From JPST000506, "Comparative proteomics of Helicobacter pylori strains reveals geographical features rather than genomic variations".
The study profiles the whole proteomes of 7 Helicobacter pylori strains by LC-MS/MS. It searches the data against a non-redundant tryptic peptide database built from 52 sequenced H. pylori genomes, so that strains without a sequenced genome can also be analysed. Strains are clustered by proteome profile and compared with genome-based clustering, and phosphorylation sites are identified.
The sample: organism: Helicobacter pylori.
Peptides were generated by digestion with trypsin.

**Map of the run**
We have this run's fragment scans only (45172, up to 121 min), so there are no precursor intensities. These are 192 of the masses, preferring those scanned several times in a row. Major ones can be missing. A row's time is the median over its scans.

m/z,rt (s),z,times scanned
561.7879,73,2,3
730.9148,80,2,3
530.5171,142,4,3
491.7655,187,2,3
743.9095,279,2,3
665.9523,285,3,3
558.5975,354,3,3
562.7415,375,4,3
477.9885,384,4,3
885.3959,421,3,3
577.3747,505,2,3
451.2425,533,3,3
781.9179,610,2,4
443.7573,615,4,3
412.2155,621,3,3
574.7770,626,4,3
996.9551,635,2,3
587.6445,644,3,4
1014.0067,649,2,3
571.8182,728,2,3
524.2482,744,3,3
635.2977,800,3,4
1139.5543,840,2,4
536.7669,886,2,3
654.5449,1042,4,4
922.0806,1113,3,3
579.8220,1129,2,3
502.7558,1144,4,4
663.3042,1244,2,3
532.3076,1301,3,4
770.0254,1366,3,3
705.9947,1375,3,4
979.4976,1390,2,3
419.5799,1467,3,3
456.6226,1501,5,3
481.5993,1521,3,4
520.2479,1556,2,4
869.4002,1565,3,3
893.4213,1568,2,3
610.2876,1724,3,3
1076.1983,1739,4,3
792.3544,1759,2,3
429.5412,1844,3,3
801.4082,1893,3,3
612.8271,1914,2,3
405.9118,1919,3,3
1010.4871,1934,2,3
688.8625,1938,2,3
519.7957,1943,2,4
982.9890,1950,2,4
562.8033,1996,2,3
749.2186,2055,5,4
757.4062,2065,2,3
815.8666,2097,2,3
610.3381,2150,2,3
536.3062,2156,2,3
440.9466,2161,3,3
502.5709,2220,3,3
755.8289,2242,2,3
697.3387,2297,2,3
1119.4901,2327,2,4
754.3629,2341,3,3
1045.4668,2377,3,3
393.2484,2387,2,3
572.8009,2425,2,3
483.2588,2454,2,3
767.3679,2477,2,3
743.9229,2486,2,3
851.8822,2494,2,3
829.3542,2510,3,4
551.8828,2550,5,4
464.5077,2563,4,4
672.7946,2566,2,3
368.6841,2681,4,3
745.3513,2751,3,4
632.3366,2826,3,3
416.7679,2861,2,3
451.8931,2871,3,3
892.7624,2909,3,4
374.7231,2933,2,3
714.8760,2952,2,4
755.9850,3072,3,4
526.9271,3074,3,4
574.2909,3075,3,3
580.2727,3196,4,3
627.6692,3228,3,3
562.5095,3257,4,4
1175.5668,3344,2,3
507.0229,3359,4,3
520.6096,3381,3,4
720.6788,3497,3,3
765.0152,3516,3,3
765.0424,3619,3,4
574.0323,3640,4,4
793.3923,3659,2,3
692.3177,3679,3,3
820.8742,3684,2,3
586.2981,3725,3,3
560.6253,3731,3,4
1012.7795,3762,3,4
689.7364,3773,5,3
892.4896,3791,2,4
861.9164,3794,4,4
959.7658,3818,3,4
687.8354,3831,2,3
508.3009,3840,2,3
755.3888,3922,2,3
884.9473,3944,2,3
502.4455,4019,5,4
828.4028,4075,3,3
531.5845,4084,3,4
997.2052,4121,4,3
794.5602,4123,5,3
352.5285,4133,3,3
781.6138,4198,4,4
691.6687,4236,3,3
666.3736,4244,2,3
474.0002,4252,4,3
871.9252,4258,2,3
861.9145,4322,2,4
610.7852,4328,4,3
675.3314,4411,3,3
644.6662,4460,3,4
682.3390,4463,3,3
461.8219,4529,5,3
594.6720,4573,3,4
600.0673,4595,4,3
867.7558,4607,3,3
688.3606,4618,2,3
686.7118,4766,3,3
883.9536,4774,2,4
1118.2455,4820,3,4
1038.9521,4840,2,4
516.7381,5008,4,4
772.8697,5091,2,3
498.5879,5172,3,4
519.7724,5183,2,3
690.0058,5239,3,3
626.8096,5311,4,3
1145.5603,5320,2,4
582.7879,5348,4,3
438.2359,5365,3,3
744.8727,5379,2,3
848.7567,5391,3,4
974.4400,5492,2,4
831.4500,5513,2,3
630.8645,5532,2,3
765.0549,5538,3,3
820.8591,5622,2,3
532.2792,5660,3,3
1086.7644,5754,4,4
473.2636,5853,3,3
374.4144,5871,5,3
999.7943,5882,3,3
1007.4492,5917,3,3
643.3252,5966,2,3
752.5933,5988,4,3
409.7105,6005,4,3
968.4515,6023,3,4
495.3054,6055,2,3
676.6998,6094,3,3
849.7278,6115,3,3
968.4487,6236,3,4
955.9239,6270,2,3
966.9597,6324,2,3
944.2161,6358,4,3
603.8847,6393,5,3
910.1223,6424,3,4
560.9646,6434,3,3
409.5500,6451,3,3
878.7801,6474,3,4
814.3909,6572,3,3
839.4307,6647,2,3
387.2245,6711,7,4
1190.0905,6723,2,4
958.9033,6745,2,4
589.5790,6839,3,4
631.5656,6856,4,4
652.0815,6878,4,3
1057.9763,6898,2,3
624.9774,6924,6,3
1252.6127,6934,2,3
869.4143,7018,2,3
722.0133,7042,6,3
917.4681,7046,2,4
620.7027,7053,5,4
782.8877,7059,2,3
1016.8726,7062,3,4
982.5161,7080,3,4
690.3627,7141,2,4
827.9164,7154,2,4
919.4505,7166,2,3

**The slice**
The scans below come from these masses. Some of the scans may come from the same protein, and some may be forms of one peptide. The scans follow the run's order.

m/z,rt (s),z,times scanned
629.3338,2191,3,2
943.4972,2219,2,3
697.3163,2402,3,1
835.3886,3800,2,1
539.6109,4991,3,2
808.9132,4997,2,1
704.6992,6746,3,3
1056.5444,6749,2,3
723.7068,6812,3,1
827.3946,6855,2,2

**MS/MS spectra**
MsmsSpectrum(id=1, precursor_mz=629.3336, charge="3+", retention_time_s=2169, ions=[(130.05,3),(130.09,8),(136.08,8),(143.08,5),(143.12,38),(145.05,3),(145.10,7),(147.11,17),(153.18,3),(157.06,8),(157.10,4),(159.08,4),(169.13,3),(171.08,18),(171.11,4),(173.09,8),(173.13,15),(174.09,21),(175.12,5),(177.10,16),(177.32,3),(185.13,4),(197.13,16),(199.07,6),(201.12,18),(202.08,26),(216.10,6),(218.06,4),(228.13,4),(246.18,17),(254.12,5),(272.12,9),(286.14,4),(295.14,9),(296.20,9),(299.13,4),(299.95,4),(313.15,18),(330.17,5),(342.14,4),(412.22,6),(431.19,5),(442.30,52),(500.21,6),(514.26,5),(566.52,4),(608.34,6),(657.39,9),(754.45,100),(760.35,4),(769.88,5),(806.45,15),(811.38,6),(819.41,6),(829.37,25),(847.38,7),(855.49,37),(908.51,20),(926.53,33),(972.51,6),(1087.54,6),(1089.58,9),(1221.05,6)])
Sequence: NSTGASLESIATPSQPVVK
Posterior probability: 99%
Ion assignments: {"754.45": "y7", "442.30": "y4", "855.49": "y8", "926.53": "y9", "202.08": "b2", "829.37": "b9-18", "174.09": "a2", "908.51": "y9-18", "313.15": "int. PSQ", "201.12": "int. SL", "246.18": "y2", "147.11": "y1", "197.13": "int. PV", "173.13": "y3^2+", "295.14": "int. PSQ-18", "296.20": "int. PVV", "657.39": "y6", "173.09": "int. AT", "130.09": "y1-17", "145.10": "int. AT-28", "847.38": "b9", "216.10": "int. SQ", "608.34": "int. PSQPVV", "412.22": "int. SQPV", "500.21": "b6-18", "330.17": "int. SLE", "431.19": "b5", "760.35": "b8", "286.14": "int. TPS", "342.14": "b4-18", "185.13": "int. IA", "159.08": "int. TG", "169.13": "int. PV-28"}

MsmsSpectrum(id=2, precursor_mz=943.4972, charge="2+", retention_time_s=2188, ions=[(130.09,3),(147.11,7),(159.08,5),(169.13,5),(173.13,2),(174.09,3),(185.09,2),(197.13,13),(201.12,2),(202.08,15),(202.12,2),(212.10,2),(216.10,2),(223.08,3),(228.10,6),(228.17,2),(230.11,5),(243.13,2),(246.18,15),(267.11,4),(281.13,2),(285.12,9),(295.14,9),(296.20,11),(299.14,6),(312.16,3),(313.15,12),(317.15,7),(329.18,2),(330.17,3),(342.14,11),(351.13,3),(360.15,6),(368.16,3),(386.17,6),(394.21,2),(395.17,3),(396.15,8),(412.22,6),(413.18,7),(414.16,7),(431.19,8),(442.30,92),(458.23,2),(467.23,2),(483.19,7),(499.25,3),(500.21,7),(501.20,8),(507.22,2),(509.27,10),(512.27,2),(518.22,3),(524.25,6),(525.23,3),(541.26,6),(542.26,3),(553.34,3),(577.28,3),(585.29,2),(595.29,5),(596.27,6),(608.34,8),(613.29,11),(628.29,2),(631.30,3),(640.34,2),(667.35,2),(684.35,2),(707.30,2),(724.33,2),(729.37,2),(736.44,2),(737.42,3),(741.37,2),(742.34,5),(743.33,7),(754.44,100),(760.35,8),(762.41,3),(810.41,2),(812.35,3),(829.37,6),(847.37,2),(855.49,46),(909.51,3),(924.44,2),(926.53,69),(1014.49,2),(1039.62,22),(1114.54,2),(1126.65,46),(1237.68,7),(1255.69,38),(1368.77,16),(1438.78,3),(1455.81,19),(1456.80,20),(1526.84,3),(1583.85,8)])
The same neutral mass as scan 1, in a different charge state and at about the same time. The peaks in common include scan 1's b8, b9, y1, y2, y4, y7, y8 and y9.
Sequence: NSTGASLESIATPSQPVVK
Posterior probability: 99%
Ion assignments: {"754.44": "y7", "442.30": "y4", "926.53": "y9", "855.49": "y8", "1126.65": "y11", "1255.69": "y12", "1039.62": "y10", "1455.81": "y14", "1368.77": "y13", "202.08": "b2", "246.18": "y2", "197.13": "int. PV", "313.15": "int. PSQ", "613.29": "b7-18", "342.14": "b4-18", "296.20": "int. PVV", "509.27": "int. PSQPV", "285.12": "b3-18", "295.14": "int. PSQ-18", "608.34": "int. PSQPVV", "1583.85": "y16", "501.20": "b6-17", "431.19": "b5", "760.35": "b8", "1237.68": "y12-18", "147.11": "y1", "413.18": "b5-18", "743.33": "b8-17", "414.16": "b5-17", "500.21": "b6-18", "317.15": "int. STGA", "829.37": "b9-18", "360.15": "b4", "412.22": "int. SQPV", "169.13": "int. PV-28", "742.34": "b8-18", "159.08": "int. TG", "230.11": "int. TGA", "631.30": "b7", "553.34": "y5-17", "737.42": "y7-17", "130.09": "y1-17", "312.16": "int. SLE-18", "1526.84": "y15", "518.22": "b6", "330.17": "int. SLE", "174.09": "a2", "1438.78": "y14-17", "909.51": "y9-17", "847.37": "b9", "216.10": "int. SQ", "243.13": "int. LE", "201.12": "int. SL", "1114.54": "b12-18", "185.09": "int. PS", "173.13": "int. SL-28", "329.18": "int. GASL", "736.44": "y7-18", "212.10": "int. TGA-18", "228.17": "y2-18"}

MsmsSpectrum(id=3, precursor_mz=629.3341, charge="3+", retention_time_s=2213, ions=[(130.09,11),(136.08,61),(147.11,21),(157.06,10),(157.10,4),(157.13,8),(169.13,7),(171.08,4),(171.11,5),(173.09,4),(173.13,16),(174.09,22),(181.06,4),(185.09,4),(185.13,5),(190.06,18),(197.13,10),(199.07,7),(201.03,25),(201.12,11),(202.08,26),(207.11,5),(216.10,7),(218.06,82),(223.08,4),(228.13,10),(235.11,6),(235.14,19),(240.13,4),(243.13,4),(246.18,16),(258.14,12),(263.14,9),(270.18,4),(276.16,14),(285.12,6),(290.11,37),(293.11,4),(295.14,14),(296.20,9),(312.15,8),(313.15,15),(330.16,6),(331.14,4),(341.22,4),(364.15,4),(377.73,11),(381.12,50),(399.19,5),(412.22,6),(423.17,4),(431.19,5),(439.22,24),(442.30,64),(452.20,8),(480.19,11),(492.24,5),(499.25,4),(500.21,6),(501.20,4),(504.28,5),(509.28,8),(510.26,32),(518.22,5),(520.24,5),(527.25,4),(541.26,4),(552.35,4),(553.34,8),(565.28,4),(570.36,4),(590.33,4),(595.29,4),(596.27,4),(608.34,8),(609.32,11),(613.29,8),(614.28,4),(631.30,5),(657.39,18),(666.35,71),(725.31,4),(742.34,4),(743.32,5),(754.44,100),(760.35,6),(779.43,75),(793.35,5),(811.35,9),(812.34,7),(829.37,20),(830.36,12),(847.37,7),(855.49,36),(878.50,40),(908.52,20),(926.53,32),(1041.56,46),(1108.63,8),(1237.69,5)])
Same neutral mass as scan 2, at another charge and at about the same time. The peaks in common include that scan's b8, b9, y1, y2, y4, y7, y8 and y9.
Sequence: NSTGASLESIATPSQPVVK
Posterior probability: 99%
Ion assignments: {"754.44": "y7", "442.30": "y4", "855.49": "y8", "926.53": "y9", "202.08": "b2", "174.09": "a2", "147.11": "y1", "908.52": "y9-18", "829.37": "b9-18", "657.39": "y6", "246.18": "y2", "173.13": "y3^2+", "313.15": "int. PSQ", "295.14": "int. PSQ-18", "130.09": "y1-17", "377.73": "y7^2+", "296.20": "int. PVV", "1108.63": "y11-18", "608.34": "int. PSQPVV", "312.15": "int. SLE-18", "613.29": "b7-18", "553.34": "y5-17", "847.37": "b9", "216.10": "int. GAS", "500.21": "b6-18", "412.22": "int. SQPV", "285.12": "b3-18", "330.16": "int. SLE", "760.35": "b8", "1237.69": "y12-18", "431.19": "b5", "518.22": "b6", "743.32": "b8-17", "631.30": "b7", "742.34": "b8-18", "570.36": "y5"}
Further peaks fit a co-eluting peptide: GC(+57.02)YVLGVAYEK (2+, m/z 629.81): b2 218.06, y2 276.16, b3 381.12, y3 439.22, b4 480.19, y4 510.26, y5 609.32, y6 666.35, y7 779.43, y8 878.50, y9 1041.56

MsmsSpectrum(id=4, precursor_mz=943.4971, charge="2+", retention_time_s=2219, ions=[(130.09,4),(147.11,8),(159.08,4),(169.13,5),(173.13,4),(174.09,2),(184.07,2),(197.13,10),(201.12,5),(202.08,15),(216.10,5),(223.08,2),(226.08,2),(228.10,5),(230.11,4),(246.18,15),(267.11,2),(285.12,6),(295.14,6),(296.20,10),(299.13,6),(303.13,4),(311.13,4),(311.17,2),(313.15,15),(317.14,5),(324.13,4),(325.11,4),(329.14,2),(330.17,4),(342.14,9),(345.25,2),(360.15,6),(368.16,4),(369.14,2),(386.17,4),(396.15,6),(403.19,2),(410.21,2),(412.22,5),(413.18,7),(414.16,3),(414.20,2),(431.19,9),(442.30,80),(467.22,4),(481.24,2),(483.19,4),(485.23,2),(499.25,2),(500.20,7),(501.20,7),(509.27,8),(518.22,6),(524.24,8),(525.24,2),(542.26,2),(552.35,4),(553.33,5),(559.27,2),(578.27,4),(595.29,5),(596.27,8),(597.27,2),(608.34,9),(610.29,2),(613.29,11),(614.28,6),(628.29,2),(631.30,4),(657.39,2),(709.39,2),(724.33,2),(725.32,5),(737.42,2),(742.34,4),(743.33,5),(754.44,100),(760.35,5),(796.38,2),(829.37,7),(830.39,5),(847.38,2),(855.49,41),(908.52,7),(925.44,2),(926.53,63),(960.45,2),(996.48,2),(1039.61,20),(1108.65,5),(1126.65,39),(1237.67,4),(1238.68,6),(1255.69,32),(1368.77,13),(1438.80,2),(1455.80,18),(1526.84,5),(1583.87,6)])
The same precursor as scan 2. Shared peaks include that scan's y9, y10, y11, y12, y13, y14, y15 and y16.
Sequence: NSTGASLESIATPSQPVVK
Posterior probability: 99%
Ion assignments: {"754.44": "y7", "442.30": "y4", "926.53": "y9", "855.49": "y8", "1126.65": "y11", "1255.69": "y12", "1039.61": "y10", "1455.80": "y14", "202.08": "b2", "313.15": "int. PSQ", "246.18": "y2", "1368.77": "y13", "613.29": "b7-18", "197.13": "int. PV", "296.20": "int. PVV", "431.19": "b5", "608.34": "int. PSQPVV", "342.14": "b4-18", "147.11": "y1", "509.27": "int. PSQPV", "500.20": "b6-18", "413.18": "b5-18", "908.52": "y9-18", "501.20": "b6-17", "829.37": "b9-18", "1238.68": "y12-18 13C", "614.28": "b7-17", "1583.87": "y16", "285.12": "b3-18", "295.14": "int. PSQ-18", "360.15": "b4", "518.22": "b6", "553.33": "y5-17", "760.35": "b8", "412.22": "int. SQPV", "201.12": "int. SL", "216.10": "int. SQ", "1526.84": "y15", "317.14": "int. STGA", "169.13": "int. PV-28", "742.34": "b8-18", "1237.67": "y12-18", "159.08": "int. TG", "130.09": "y1-17", "173.13": "int. SL-28", "631.30": "b7", "230.11": "int. TGA", "303.13": "b3", "330.17": "int. SLE", "414.16": "b5-17", "174.09": "a2", "657.39": "y6", "737.42": "y7-17", "847.38": "b9", "345.25": "y3", "410.21": "int. PSQP", "403.19": "a5", "184.07": "b2-18"}

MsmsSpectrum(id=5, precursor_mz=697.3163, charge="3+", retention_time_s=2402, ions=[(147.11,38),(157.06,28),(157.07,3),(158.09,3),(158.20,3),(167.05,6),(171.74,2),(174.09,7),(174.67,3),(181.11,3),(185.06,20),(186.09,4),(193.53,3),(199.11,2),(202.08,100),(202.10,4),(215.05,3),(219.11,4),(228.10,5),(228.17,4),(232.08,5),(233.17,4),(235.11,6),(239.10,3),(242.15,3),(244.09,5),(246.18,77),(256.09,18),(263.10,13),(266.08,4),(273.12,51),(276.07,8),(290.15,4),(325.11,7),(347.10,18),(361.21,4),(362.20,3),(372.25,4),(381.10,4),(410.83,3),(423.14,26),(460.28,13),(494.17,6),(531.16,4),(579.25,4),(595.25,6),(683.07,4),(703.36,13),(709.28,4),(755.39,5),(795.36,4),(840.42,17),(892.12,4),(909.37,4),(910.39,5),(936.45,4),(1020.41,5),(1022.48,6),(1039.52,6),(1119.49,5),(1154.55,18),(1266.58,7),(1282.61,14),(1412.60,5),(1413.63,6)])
Sequence: SNAC(+57.02)DFIQDQAHQDVDVK
Posterior probability: 99%
Ion assignments: {"202.08": "b2", "246.18": "y2", "273.12": "b3", "147.11": "y1", "423.14": "int. C(+57.02)DF", "185.06": "b2-17", "347.10": "int. AC(+57.02)D", "256.09": "b3-17", "1154.55": "y10", "840.42": "y7", "1282.61": "y11", "460.28": "y4", "263.10": "int. DF", "703.36": "y6", "276.07": "int. C(+57.02)D", "174.09": "a2", "494.17": "int. AC(+57.02)DF", "235.11": "int. DF-28", "1039.52": "y9", "244.09": "int. QD", "232.08": "int. AC(+57.02)", "361.21": "y3", "186.09": "int. NA", "228.17": "y2-18", "242.15": "int. IQ", "158.09": "int. NA-28", "181.11": "y3^2+"}

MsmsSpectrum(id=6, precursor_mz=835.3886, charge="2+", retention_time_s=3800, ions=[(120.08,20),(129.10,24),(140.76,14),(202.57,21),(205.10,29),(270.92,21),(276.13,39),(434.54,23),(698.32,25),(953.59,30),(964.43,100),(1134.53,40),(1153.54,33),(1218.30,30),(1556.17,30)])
Sequence: GFALM(+15.99)GIGEATGEDSAK
Posterior probability: 90%
Ion assignments: {"964.43": "y10", "1134.53": "y12", "276.13": "b3", "205.10": "b2", "129.10": "y1-18", "120.08": "imm F"}

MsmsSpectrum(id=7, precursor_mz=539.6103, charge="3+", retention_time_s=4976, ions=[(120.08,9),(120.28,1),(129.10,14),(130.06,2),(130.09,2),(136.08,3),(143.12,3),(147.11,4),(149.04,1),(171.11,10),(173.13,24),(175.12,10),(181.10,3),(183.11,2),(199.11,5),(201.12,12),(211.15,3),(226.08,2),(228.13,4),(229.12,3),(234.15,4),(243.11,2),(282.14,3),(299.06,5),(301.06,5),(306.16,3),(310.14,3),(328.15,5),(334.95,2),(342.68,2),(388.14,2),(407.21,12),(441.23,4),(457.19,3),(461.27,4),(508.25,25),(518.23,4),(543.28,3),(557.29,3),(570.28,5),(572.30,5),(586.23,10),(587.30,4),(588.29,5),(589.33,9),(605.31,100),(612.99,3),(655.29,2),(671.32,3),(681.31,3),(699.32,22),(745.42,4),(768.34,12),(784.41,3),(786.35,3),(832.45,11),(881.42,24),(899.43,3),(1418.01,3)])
Sequence: IPTEEELSIPTTMR
Posterior probability: 98%
Ion assignments: {"605.31": "y5", "508.25": "y4", "881.42": "b8-18", "699.32": "b6", "407.21": "y3", "586.23": "int. PTEEE", "175.12": "y1", "171.11": "int. PT-28", "199.11": "int. PT", "328.15": "int. PTE", "570.28": "b5", "441.23": "b4", "587.30": "y5-18", "310.14": "int. PTE-18", "681.31": "b6-18", "457.19": "int. PTEE", "899.43": "b8", "211.15": "b2", "306.16": "y2", "181.10": "int. PT-18", "671.32": "a6", "388.14": "int. EEE"}
Further peaks fit a co-eluting peptide: SLENLDLSGVQNISK (3+, m/z 539.62): y1 147.11, b2 201.12, y2 234.15, y4 461.27, b5 557.29, y5 589.33, y7 745.42, y8 832.45

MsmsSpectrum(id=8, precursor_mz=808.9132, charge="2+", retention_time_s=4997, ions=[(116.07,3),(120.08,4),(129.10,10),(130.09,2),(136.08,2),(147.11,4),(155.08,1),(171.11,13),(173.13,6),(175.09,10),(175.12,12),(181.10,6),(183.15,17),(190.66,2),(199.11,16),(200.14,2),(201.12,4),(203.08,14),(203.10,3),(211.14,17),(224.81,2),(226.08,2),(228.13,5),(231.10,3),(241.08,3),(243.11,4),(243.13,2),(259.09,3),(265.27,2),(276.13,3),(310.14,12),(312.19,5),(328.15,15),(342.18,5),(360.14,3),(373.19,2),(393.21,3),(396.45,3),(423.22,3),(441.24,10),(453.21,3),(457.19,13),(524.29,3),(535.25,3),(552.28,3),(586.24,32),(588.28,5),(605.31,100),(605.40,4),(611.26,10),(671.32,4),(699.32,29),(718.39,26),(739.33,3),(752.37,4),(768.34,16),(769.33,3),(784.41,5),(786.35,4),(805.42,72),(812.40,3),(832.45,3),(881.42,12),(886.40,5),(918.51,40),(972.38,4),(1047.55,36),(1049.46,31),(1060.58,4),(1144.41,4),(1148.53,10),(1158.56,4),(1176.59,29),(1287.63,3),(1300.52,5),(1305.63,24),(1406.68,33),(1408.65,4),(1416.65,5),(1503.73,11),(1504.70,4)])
The same neutral mass as scan 7, in a different charge state and at about the same time. The peaks in common include that scan's b2, b4, b6, y1 and y5.
Sequence: IPTEEELSIPTTMR
Posterior probability: 99%
Ion assignments: {"605.31": "y5", "805.42": "y7", "918.51": "y8", "1047.55": "y9", "1406.68": "y12", "586.24": "int. PTEEE", "1176.59": "y10", "699.32": "b6", "718.39": "y6", "1305.63": "y11", "183.15": "a2", "211.14": "b2", "199.11": "int. PT", "328.15": "int. PTE", "457.19": "int. PTEE", "171.11": "int. PT-28", "310.14": "int. PTE-18", "175.12": "y1", "881.42": "b8-18", "1503.73": "y13", "441.24": "b4", "173.13": "int. LS-28", "181.10": "int. PT-18", "784.41": "a7", "588.28": "y5-17", "312.19": "b3", "201.12": "int. LS", "671.32": "a6", "752.37": "y13^2+", "812.40": "b7", "1287.63": "y11-18", "203.10": "int. TT", "360.14": "int. TEE", "423.22": "b4-18", "259.09": "int. EE", "231.10": "int. TE", "241.08": "int. EE-18", "243.13": "int. EL"}

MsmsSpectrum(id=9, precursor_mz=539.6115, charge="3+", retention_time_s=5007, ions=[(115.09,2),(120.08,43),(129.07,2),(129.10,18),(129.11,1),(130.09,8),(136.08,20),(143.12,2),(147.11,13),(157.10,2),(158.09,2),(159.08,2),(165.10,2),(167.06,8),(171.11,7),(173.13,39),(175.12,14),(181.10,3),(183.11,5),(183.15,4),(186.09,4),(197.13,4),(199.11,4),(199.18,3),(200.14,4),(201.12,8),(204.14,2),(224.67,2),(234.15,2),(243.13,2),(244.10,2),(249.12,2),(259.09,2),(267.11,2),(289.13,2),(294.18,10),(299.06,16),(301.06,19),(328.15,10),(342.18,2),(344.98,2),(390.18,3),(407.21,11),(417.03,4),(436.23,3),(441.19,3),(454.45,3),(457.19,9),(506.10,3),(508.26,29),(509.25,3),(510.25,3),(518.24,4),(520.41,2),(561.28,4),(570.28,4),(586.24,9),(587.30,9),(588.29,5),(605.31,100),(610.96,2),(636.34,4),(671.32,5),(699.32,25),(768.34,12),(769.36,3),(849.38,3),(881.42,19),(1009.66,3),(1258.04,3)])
Same neutral mass as scan 8, at another charge and at about the same time. Recurring here: scan 8's b6, y1 and y5.
Sequence: IPTEEELSIPTTMR
Posterior probability: 90%
Ion assignments: {"605.31": "y5", "173.13": "int. LS-28", "508.26": "y4", "699.32": "b6", "881.42": "b8-18", "175.12": "y1", "407.21": "y3", "328.15": "int. PTE", "294.18": "b3-18", "586.24": "int. PTEEE", "587.30": "y5-18", "457.19": "int. PTEE", "201.12": "int. LS", "171.11": "int. PT-28", "671.32": "a6", "183.11": "int. LS-18", "199.11": "int. PT", "570.28": "b5", "183.15": "a2", "181.10": "int. PT-18", "390.18": "y3-17", "289.13": "y2-17", "259.09": "int. EE", "243.13": "int. EL", "158.09": "y1-17"}

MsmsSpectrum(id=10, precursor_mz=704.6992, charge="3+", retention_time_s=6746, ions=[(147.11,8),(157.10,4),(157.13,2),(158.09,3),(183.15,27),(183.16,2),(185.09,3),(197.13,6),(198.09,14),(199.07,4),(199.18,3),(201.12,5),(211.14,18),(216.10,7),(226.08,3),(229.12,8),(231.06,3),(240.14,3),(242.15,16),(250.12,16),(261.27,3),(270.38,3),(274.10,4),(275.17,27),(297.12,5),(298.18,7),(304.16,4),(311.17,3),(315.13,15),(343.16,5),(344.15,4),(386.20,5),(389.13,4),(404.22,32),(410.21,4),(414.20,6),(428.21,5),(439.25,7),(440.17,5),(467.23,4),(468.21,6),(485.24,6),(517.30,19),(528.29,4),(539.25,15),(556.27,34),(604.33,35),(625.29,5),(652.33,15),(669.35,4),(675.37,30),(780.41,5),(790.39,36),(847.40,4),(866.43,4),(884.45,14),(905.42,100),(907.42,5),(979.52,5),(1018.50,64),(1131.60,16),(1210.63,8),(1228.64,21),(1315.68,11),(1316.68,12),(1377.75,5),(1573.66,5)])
Sequence: AAVENAIQSPLLDDASIEGAK
Posterior probability: 99%
Ion assignments: {"905.42": "y9", "1018.50": "y10", "790.39": "y8", "604.33": "y6", "556.27": "b6", "404.22": "y4", "675.37": "y7", "183.15": "int. PL-28", "275.17": "y3", "1228.64": "y12", "517.30": "y5", "211.14": "int. PL", "242.15": "b3", "1131.60": "y11", "315.13": "int. ENA", "539.25": "b6-17", "652.33": "b7-17", "198.09": "int. QS-18", "884.45": "b9", "1316.68": "y13 13C", "1315.68": "y13", "147.11": "y1", "1210.63": "y12-18", "229.12": "int. VE", "216.10": "int. QS", "298.18": "int. SPL", "439.25": "int. PLLD", "414.20": "int. AVEN", "485.24": "b5", "468.21": "b5-17", "343.16": "int. VEN", "386.20": "y4-18", "428.21": "int. ENAI", "201.12": "y2-17", "297.12": "int. ENA-18", "866.43": "b9-18", "389.13": "int. DDAS", "467.23": "b5-18", "344.15": "int. LDD", "157.10": "int. SP-28", "274.10": "int. DAS", "185.09": "int. SP", "231.06": "int. DD"}

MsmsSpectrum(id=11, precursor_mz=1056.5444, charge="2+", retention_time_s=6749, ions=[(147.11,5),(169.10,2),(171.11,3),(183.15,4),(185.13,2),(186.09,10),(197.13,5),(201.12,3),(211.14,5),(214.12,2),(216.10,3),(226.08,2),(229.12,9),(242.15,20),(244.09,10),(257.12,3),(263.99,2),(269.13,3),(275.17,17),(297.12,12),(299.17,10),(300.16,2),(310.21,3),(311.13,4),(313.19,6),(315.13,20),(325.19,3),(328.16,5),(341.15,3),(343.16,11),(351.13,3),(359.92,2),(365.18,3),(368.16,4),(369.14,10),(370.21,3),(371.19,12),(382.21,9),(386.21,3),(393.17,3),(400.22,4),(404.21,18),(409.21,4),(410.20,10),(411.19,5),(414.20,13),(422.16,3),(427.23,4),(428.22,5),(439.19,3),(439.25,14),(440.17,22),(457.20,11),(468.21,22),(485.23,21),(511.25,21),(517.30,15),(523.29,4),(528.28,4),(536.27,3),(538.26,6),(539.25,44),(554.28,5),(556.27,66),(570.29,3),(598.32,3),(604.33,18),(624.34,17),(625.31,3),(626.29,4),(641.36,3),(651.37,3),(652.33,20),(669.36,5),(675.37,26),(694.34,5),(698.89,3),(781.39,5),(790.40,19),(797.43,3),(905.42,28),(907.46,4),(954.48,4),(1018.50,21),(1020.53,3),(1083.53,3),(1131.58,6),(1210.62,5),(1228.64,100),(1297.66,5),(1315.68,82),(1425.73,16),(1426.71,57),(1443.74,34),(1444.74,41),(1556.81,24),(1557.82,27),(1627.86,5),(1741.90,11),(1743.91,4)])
Same neutral mass as scan 10, in a different charge state and at about the same time. Shared peaks include scan 10's y6, y7, y8, y9, y10, y11, y12 and y13.
Sequence: AAVENAIQSPLLDDASIEGAK
Posterior probability: 99%
Ion assignments: {"1228.64": "y12", "1315.68": "y13", "556.27": "b6", "1426.71": "y14-17", "539.25": "b6-17", "1444.74": "y14 13C", "1443.74": "y14", "905.42": "y9", "1557.82": "y15 13C", "675.37": "y7", "1556.81": "y15", "468.21": "b5-17", "1018.50": "y10", "485.23": "b5", "242.15": "b3", "315.13": "int. ENA", "652.33": "b7-17", "790.40": "y8", "604.33": "y6", "404.21": "y4", "275.17": "y3", "1425.73": "y14-18", "517.30": "y5", "439.25": "int. PLLD", "414.20": "int. AVEN", "371.19": "b4", "297.12": "int. ENA-18", "343.16": "int. VEN", "1741.90": "y17", "299.17": "int. NAI", "186.09": "int. NA", "244.09": "int. EN", "229.12": "int. VE", "313.19": "int. AIQ", "1131.58": "y11", "538.26": "b6-18", "147.11": "y1", "1627.86": "y16", "669.36": "b7", "211.14": "int. PL", "1297.66": "y13-18", "1210.62": "y12-18", "400.22": "int. AIQS", "528.28": "a6", "183.15": "int. PL-28", "427.23": "int. NAIQ", "216.10": "int. QS", "386.21": "y4-18", "201.12": "y2-17", "641.36": "a7", "171.11": "int. AV", "226.08": "int. EN-18", "185.13": "int. AI", "300.16": "int. AVE"}

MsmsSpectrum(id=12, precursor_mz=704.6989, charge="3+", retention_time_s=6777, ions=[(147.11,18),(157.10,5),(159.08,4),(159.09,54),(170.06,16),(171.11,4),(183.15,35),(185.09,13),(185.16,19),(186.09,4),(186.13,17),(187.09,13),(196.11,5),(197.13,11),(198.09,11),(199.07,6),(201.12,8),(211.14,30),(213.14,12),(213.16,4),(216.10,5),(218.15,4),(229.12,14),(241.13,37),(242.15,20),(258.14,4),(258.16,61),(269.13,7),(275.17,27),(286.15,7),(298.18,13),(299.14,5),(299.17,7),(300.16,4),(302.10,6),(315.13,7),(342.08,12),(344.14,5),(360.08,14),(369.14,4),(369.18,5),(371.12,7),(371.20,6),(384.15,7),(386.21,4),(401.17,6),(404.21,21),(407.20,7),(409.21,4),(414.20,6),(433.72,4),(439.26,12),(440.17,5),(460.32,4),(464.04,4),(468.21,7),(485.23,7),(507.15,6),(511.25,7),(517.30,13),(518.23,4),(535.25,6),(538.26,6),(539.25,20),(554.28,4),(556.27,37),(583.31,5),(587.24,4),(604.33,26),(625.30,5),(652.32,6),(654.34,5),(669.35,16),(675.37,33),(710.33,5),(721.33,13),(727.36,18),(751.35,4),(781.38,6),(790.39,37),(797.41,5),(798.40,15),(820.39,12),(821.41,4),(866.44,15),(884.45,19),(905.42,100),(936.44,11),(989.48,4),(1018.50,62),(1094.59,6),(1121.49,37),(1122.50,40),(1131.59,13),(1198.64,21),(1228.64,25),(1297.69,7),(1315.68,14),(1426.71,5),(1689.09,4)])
The same neutral mass as scan 11, at another charge and at about the same time. The peaks in common include that scan's y6, y7, y8, y9, y10, y11, y12 and y13.
Sequence: AAVENAIQSPLLDDASIEGAK
Posterior probability: 99%
Ion assignments: {"905.42": "y9", "1018.50": "y10", "556.27": "b6", "790.39": "y8", "183.15": "int. PL-28", "675.37": "y7", "211.14": "int. PL", "275.17": "y3", "604.33": "y6", "1228.64": "y12", "404.21": "y4", "539.25": "b6-17", "242.15": "b3", "884.45": "b9", "147.11": "y1", "669.35": "b7", "866.44": "b9-18", "1315.68": "y13", "229.12": "int. VE", "185.09": "int. SP", "298.18": "int. SPL", "517.30": "y5", "1131.59": "y11", "439.26": "int. PLLD", "198.09": "int. QS-18", "201.12": "y2-17", "468.21": "b5-17", "315.13": "int. ENA", "485.23": "b5", "299.17": "int. NAI", "371.20": "b4", "1094.59": "b11", "414.20": "int. AVEN", "302.10": "int. DDA", "538.26": "b6-18", "797.41": "b8", "344.14": "int. LDD", "216.10": "int. QS", "1426.71": "y14-17", "157.10": "int. SP-28", "218.15": "y2", "300.16": "int. AVE", "159.08": "int. AS", "554.28": "int. PLLDD", "186.09": "int. NA", "171.11": "int. AV"}

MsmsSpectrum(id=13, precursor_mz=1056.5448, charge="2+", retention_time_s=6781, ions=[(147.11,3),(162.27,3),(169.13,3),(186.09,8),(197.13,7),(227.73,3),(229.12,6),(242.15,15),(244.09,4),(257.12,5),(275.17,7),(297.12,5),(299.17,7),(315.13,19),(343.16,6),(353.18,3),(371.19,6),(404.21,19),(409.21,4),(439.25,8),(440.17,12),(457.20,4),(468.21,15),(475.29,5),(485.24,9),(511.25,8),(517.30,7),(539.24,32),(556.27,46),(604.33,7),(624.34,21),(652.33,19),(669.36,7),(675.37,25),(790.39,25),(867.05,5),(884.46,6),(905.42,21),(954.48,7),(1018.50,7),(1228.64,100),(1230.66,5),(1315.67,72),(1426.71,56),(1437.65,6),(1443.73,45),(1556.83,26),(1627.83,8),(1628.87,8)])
Same neutral mass as scan 12, in a different charge state and at about the same time. Recurring here: scan 12's y5, y6, y7, y8, y9, y10, y12 and y13.
Sequence: AAVENAIQSPLLDDASIEGAK
Posterior probability: 99%
Ion assignments: {"1228.64": "y12", "1315.67": "y13", "1426.71": "y14-17", "556.27": "b6", "1443.73": "y14", "539.24": "b6-17", "1556.83": "y15", "675.37": "y7", "790.39": "y8", "905.42": "y9", "315.13": "int. ENA", "404.21": "y4", "652.33": "b7-17", "468.21": "b5-17", "242.15": "b3", "485.24": "b5", "186.09": "int. NA", "439.25": "int. PLLD", "604.33": "y6", "275.17": "y3", "669.36": "b7", "1018.50": "y10", "517.30": "y5", "299.17": "int. NAI", "343.16": "int. VEN", "884.46": "b9", "371.19": "b4", "229.12": "int. VE", "297.12": "int. ENA-18", "244.09": "int. EN", "353.18": "b4-18", "147.11": "y1"}

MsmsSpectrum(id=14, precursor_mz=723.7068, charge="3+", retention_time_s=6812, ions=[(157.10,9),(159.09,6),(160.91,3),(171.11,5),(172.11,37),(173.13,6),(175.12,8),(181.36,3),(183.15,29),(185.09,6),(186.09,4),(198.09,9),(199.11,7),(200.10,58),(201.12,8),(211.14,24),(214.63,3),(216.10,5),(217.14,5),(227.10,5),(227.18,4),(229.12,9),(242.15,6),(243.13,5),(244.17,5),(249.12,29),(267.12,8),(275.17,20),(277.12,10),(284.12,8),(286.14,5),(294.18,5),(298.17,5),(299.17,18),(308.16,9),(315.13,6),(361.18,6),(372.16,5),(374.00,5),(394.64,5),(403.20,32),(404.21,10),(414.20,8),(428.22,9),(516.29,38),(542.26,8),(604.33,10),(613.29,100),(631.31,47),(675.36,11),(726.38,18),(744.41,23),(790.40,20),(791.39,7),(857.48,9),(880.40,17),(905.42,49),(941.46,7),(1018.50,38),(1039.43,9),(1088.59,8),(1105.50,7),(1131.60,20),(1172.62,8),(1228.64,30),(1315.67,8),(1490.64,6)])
Compared with scan 10, this peptide measures about 57.02 Da heavier. Shared peaks include scan 10's y6, y7, y8, y9, y10, y11, y12 and y13. Moved by the same mass: scan 10's b3 to 299.17, b5 to 542.26, b6 to 613.29, b9 to 941.46.
Sequence: (+57.02)-AAVENAIQSPLLDDASIEGAK
Posterior probability: 75%
Ion assignments: {"613.29": "b6", "200.10": "b2", "905.42": "y9", "1018.50": "y10", "172.11": "a2", "1228.64": "y12", "183.15": "int. PL-28", "211.14": "int. PL", "1131.60": "y11", "790.40": "y8", "275.17": "y3", "299.17": "b3", "726.38": "b7", "675.36": "y7", "404.21": "y4", "604.33": "y6", "229.12": "int. VE", "198.09": "int. QS-18", "428.22": "b4", "157.10": "int. SP-28", "414.20": "int. AVEN", "1315.67": "y13", "201.12": "y2-17", "542.26": "b5", "941.46": "b9", "315.13": "int. ENA", "242.15": "int. IQ", "185.09": "int. SP", "243.13": "int. IE", "171.11": "int. AV", "216.10": "int. QS", "186.09": "int. NA", "227.18": "int. LL"}

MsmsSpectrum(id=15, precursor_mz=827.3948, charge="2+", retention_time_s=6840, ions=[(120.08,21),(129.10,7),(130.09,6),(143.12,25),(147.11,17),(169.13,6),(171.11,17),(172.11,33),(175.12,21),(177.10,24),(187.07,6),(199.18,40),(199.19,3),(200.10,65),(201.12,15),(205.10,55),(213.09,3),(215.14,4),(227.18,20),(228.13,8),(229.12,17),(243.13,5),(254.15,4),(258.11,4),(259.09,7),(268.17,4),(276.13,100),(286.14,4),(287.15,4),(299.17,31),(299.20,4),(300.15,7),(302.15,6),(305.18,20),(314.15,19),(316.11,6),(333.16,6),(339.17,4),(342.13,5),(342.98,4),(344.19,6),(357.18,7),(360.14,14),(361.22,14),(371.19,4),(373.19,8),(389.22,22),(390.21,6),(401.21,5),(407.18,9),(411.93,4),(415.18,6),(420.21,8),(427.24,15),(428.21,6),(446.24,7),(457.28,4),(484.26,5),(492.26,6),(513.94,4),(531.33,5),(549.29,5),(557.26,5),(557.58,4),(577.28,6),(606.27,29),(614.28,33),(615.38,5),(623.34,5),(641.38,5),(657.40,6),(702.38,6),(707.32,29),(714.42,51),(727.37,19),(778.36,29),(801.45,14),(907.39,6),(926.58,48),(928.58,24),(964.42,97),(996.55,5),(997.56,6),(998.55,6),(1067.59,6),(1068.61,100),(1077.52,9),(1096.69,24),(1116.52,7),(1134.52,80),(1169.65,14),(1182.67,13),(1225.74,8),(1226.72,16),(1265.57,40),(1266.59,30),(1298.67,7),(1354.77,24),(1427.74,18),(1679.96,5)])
Relative to scan 6, the neutral mass is about 15.99 Da lighter. Shared peaks include that scan's b2, b3, y10 and y12.
Sequence: GFALMGIGEATGEDSAK
Posterior probability: 99%
Ion assignments: {"276.13": "b3", "964.42": "y10", "1134.52": "y12", "205.10": "b2", "1265.57": "y13", "606.27": "y6", "707.32": "y7", "778.36": "y8", "177.10": "a2", "389.22": "b4", "120.08": "imm F", "305.18": "y3", "147.11": "y1", "201.12": "y2-17", "361.22": "a4", "1077.52": "y11", "373.19": "int. ALMG", "228.13": "int. GIG", "420.21": "y4", "129.10": "y1-18", "357.18": "int. GIGE", "1116.52": "y12-18", "300.15": "int. IGE", "302.15": "int. LMG", "577.28": "b6", "907.39": "y9", "130.09": "y1-17", "549.29": "a6", "258.11": "int. GEA"}

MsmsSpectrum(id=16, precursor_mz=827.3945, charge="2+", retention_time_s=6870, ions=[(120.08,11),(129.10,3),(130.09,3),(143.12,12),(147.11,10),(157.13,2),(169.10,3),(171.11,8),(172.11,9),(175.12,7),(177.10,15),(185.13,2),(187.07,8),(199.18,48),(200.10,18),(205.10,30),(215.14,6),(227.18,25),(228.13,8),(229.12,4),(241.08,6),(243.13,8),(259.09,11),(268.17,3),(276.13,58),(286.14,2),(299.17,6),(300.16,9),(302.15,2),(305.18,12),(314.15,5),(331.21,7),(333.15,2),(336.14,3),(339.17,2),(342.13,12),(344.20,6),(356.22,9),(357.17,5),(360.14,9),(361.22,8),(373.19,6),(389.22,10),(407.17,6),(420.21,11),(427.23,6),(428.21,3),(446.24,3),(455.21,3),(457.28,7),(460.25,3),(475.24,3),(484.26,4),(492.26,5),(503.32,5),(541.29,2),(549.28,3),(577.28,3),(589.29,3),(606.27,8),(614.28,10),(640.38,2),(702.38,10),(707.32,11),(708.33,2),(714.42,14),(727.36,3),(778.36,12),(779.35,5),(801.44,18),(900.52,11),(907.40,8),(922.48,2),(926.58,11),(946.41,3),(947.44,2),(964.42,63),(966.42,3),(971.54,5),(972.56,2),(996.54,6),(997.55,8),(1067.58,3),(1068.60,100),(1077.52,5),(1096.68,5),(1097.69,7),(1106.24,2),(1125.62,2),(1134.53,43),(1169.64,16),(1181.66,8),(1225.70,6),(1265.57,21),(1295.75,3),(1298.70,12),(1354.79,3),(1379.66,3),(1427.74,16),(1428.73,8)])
Same precursor as scan 15. Recurring here: scan 15's y4, y6, y7, y8, y9, y10, y12 and y13.
Sequence: GFALMGIGEATGEDSAK
Posterior probability: 99%
Ion assignments: {"964.42": "y10", "276.13": "b3", "1134.53": "y12", "205.10": "b2", "1265.57": "y13", "177.10": "a2", "778.36": "y8", "305.18": "y3", "707.32": "y7", "120.08": "imm F", "420.21": "y4", "389.22": "b4", "147.11": "y1", "300.16": "int. IGE", "361.22": "a4", "606.27": "y6", "228.13": "int. GIG", "907.40": "y9", "373.19": "int. ALMG", "357.17": "int. GIGE", "577.28": "b6", "549.28": "a6", "946.41": "y10-18", "130.09": "y1-17", "129.10": "y1-18", "302.15": "int. LMG"}
Further peaks fit a co-eluting peptide: LIEETPAVVLEEGVR (2+, m/z 827.46): y1 175.12, b2 227.18, y3 331.21, b3 356.22, y4 460.25, y5 589.29, y6 702.38, y7 801.44, y10 1068.60, y12 1298.70, y13 1427.74

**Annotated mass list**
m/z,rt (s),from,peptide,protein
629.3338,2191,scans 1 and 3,NSTGASLESIATPSQPVVK,ftsZ
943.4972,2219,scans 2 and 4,NSTGASLESIATPSQPVVK,ftsZ
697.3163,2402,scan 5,SNAC(+57.02)DFIQDQAHQDVDVK,ftsZ
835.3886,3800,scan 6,GFALM(+15.99)GIGEATGEDSAK,ftsZ
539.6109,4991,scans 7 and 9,IPTEEELSIPTTMR,ftsZ
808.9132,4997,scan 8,IPTEEELSIPTTMR,ftsZ
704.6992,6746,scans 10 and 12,AAVENAIQSPLLDDASIEGAK,ftsZ
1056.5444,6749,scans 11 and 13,AAVENAIQSPLLDDASIEGAK,ftsZ
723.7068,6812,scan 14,(+57.02)-AAVENAIQSPLLDDASIEGAK (uncertain),"ftsZ, if the peptide is right"
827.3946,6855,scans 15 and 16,GFALMGIGEATGEDSAK,ftsZ

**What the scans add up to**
- Scans 1, 2, 3, 4, 5, 6, 7, 8, 9, 10, 11, 12, 13, 15 and 16: 5 peptides of Cell division protein FtsZ (ftsZ, A0A1Q2RL55). These scans cover residues 239-276, 294-311, 337-355 and 368-381 of its 385 residues. Scan 14 may belong here too.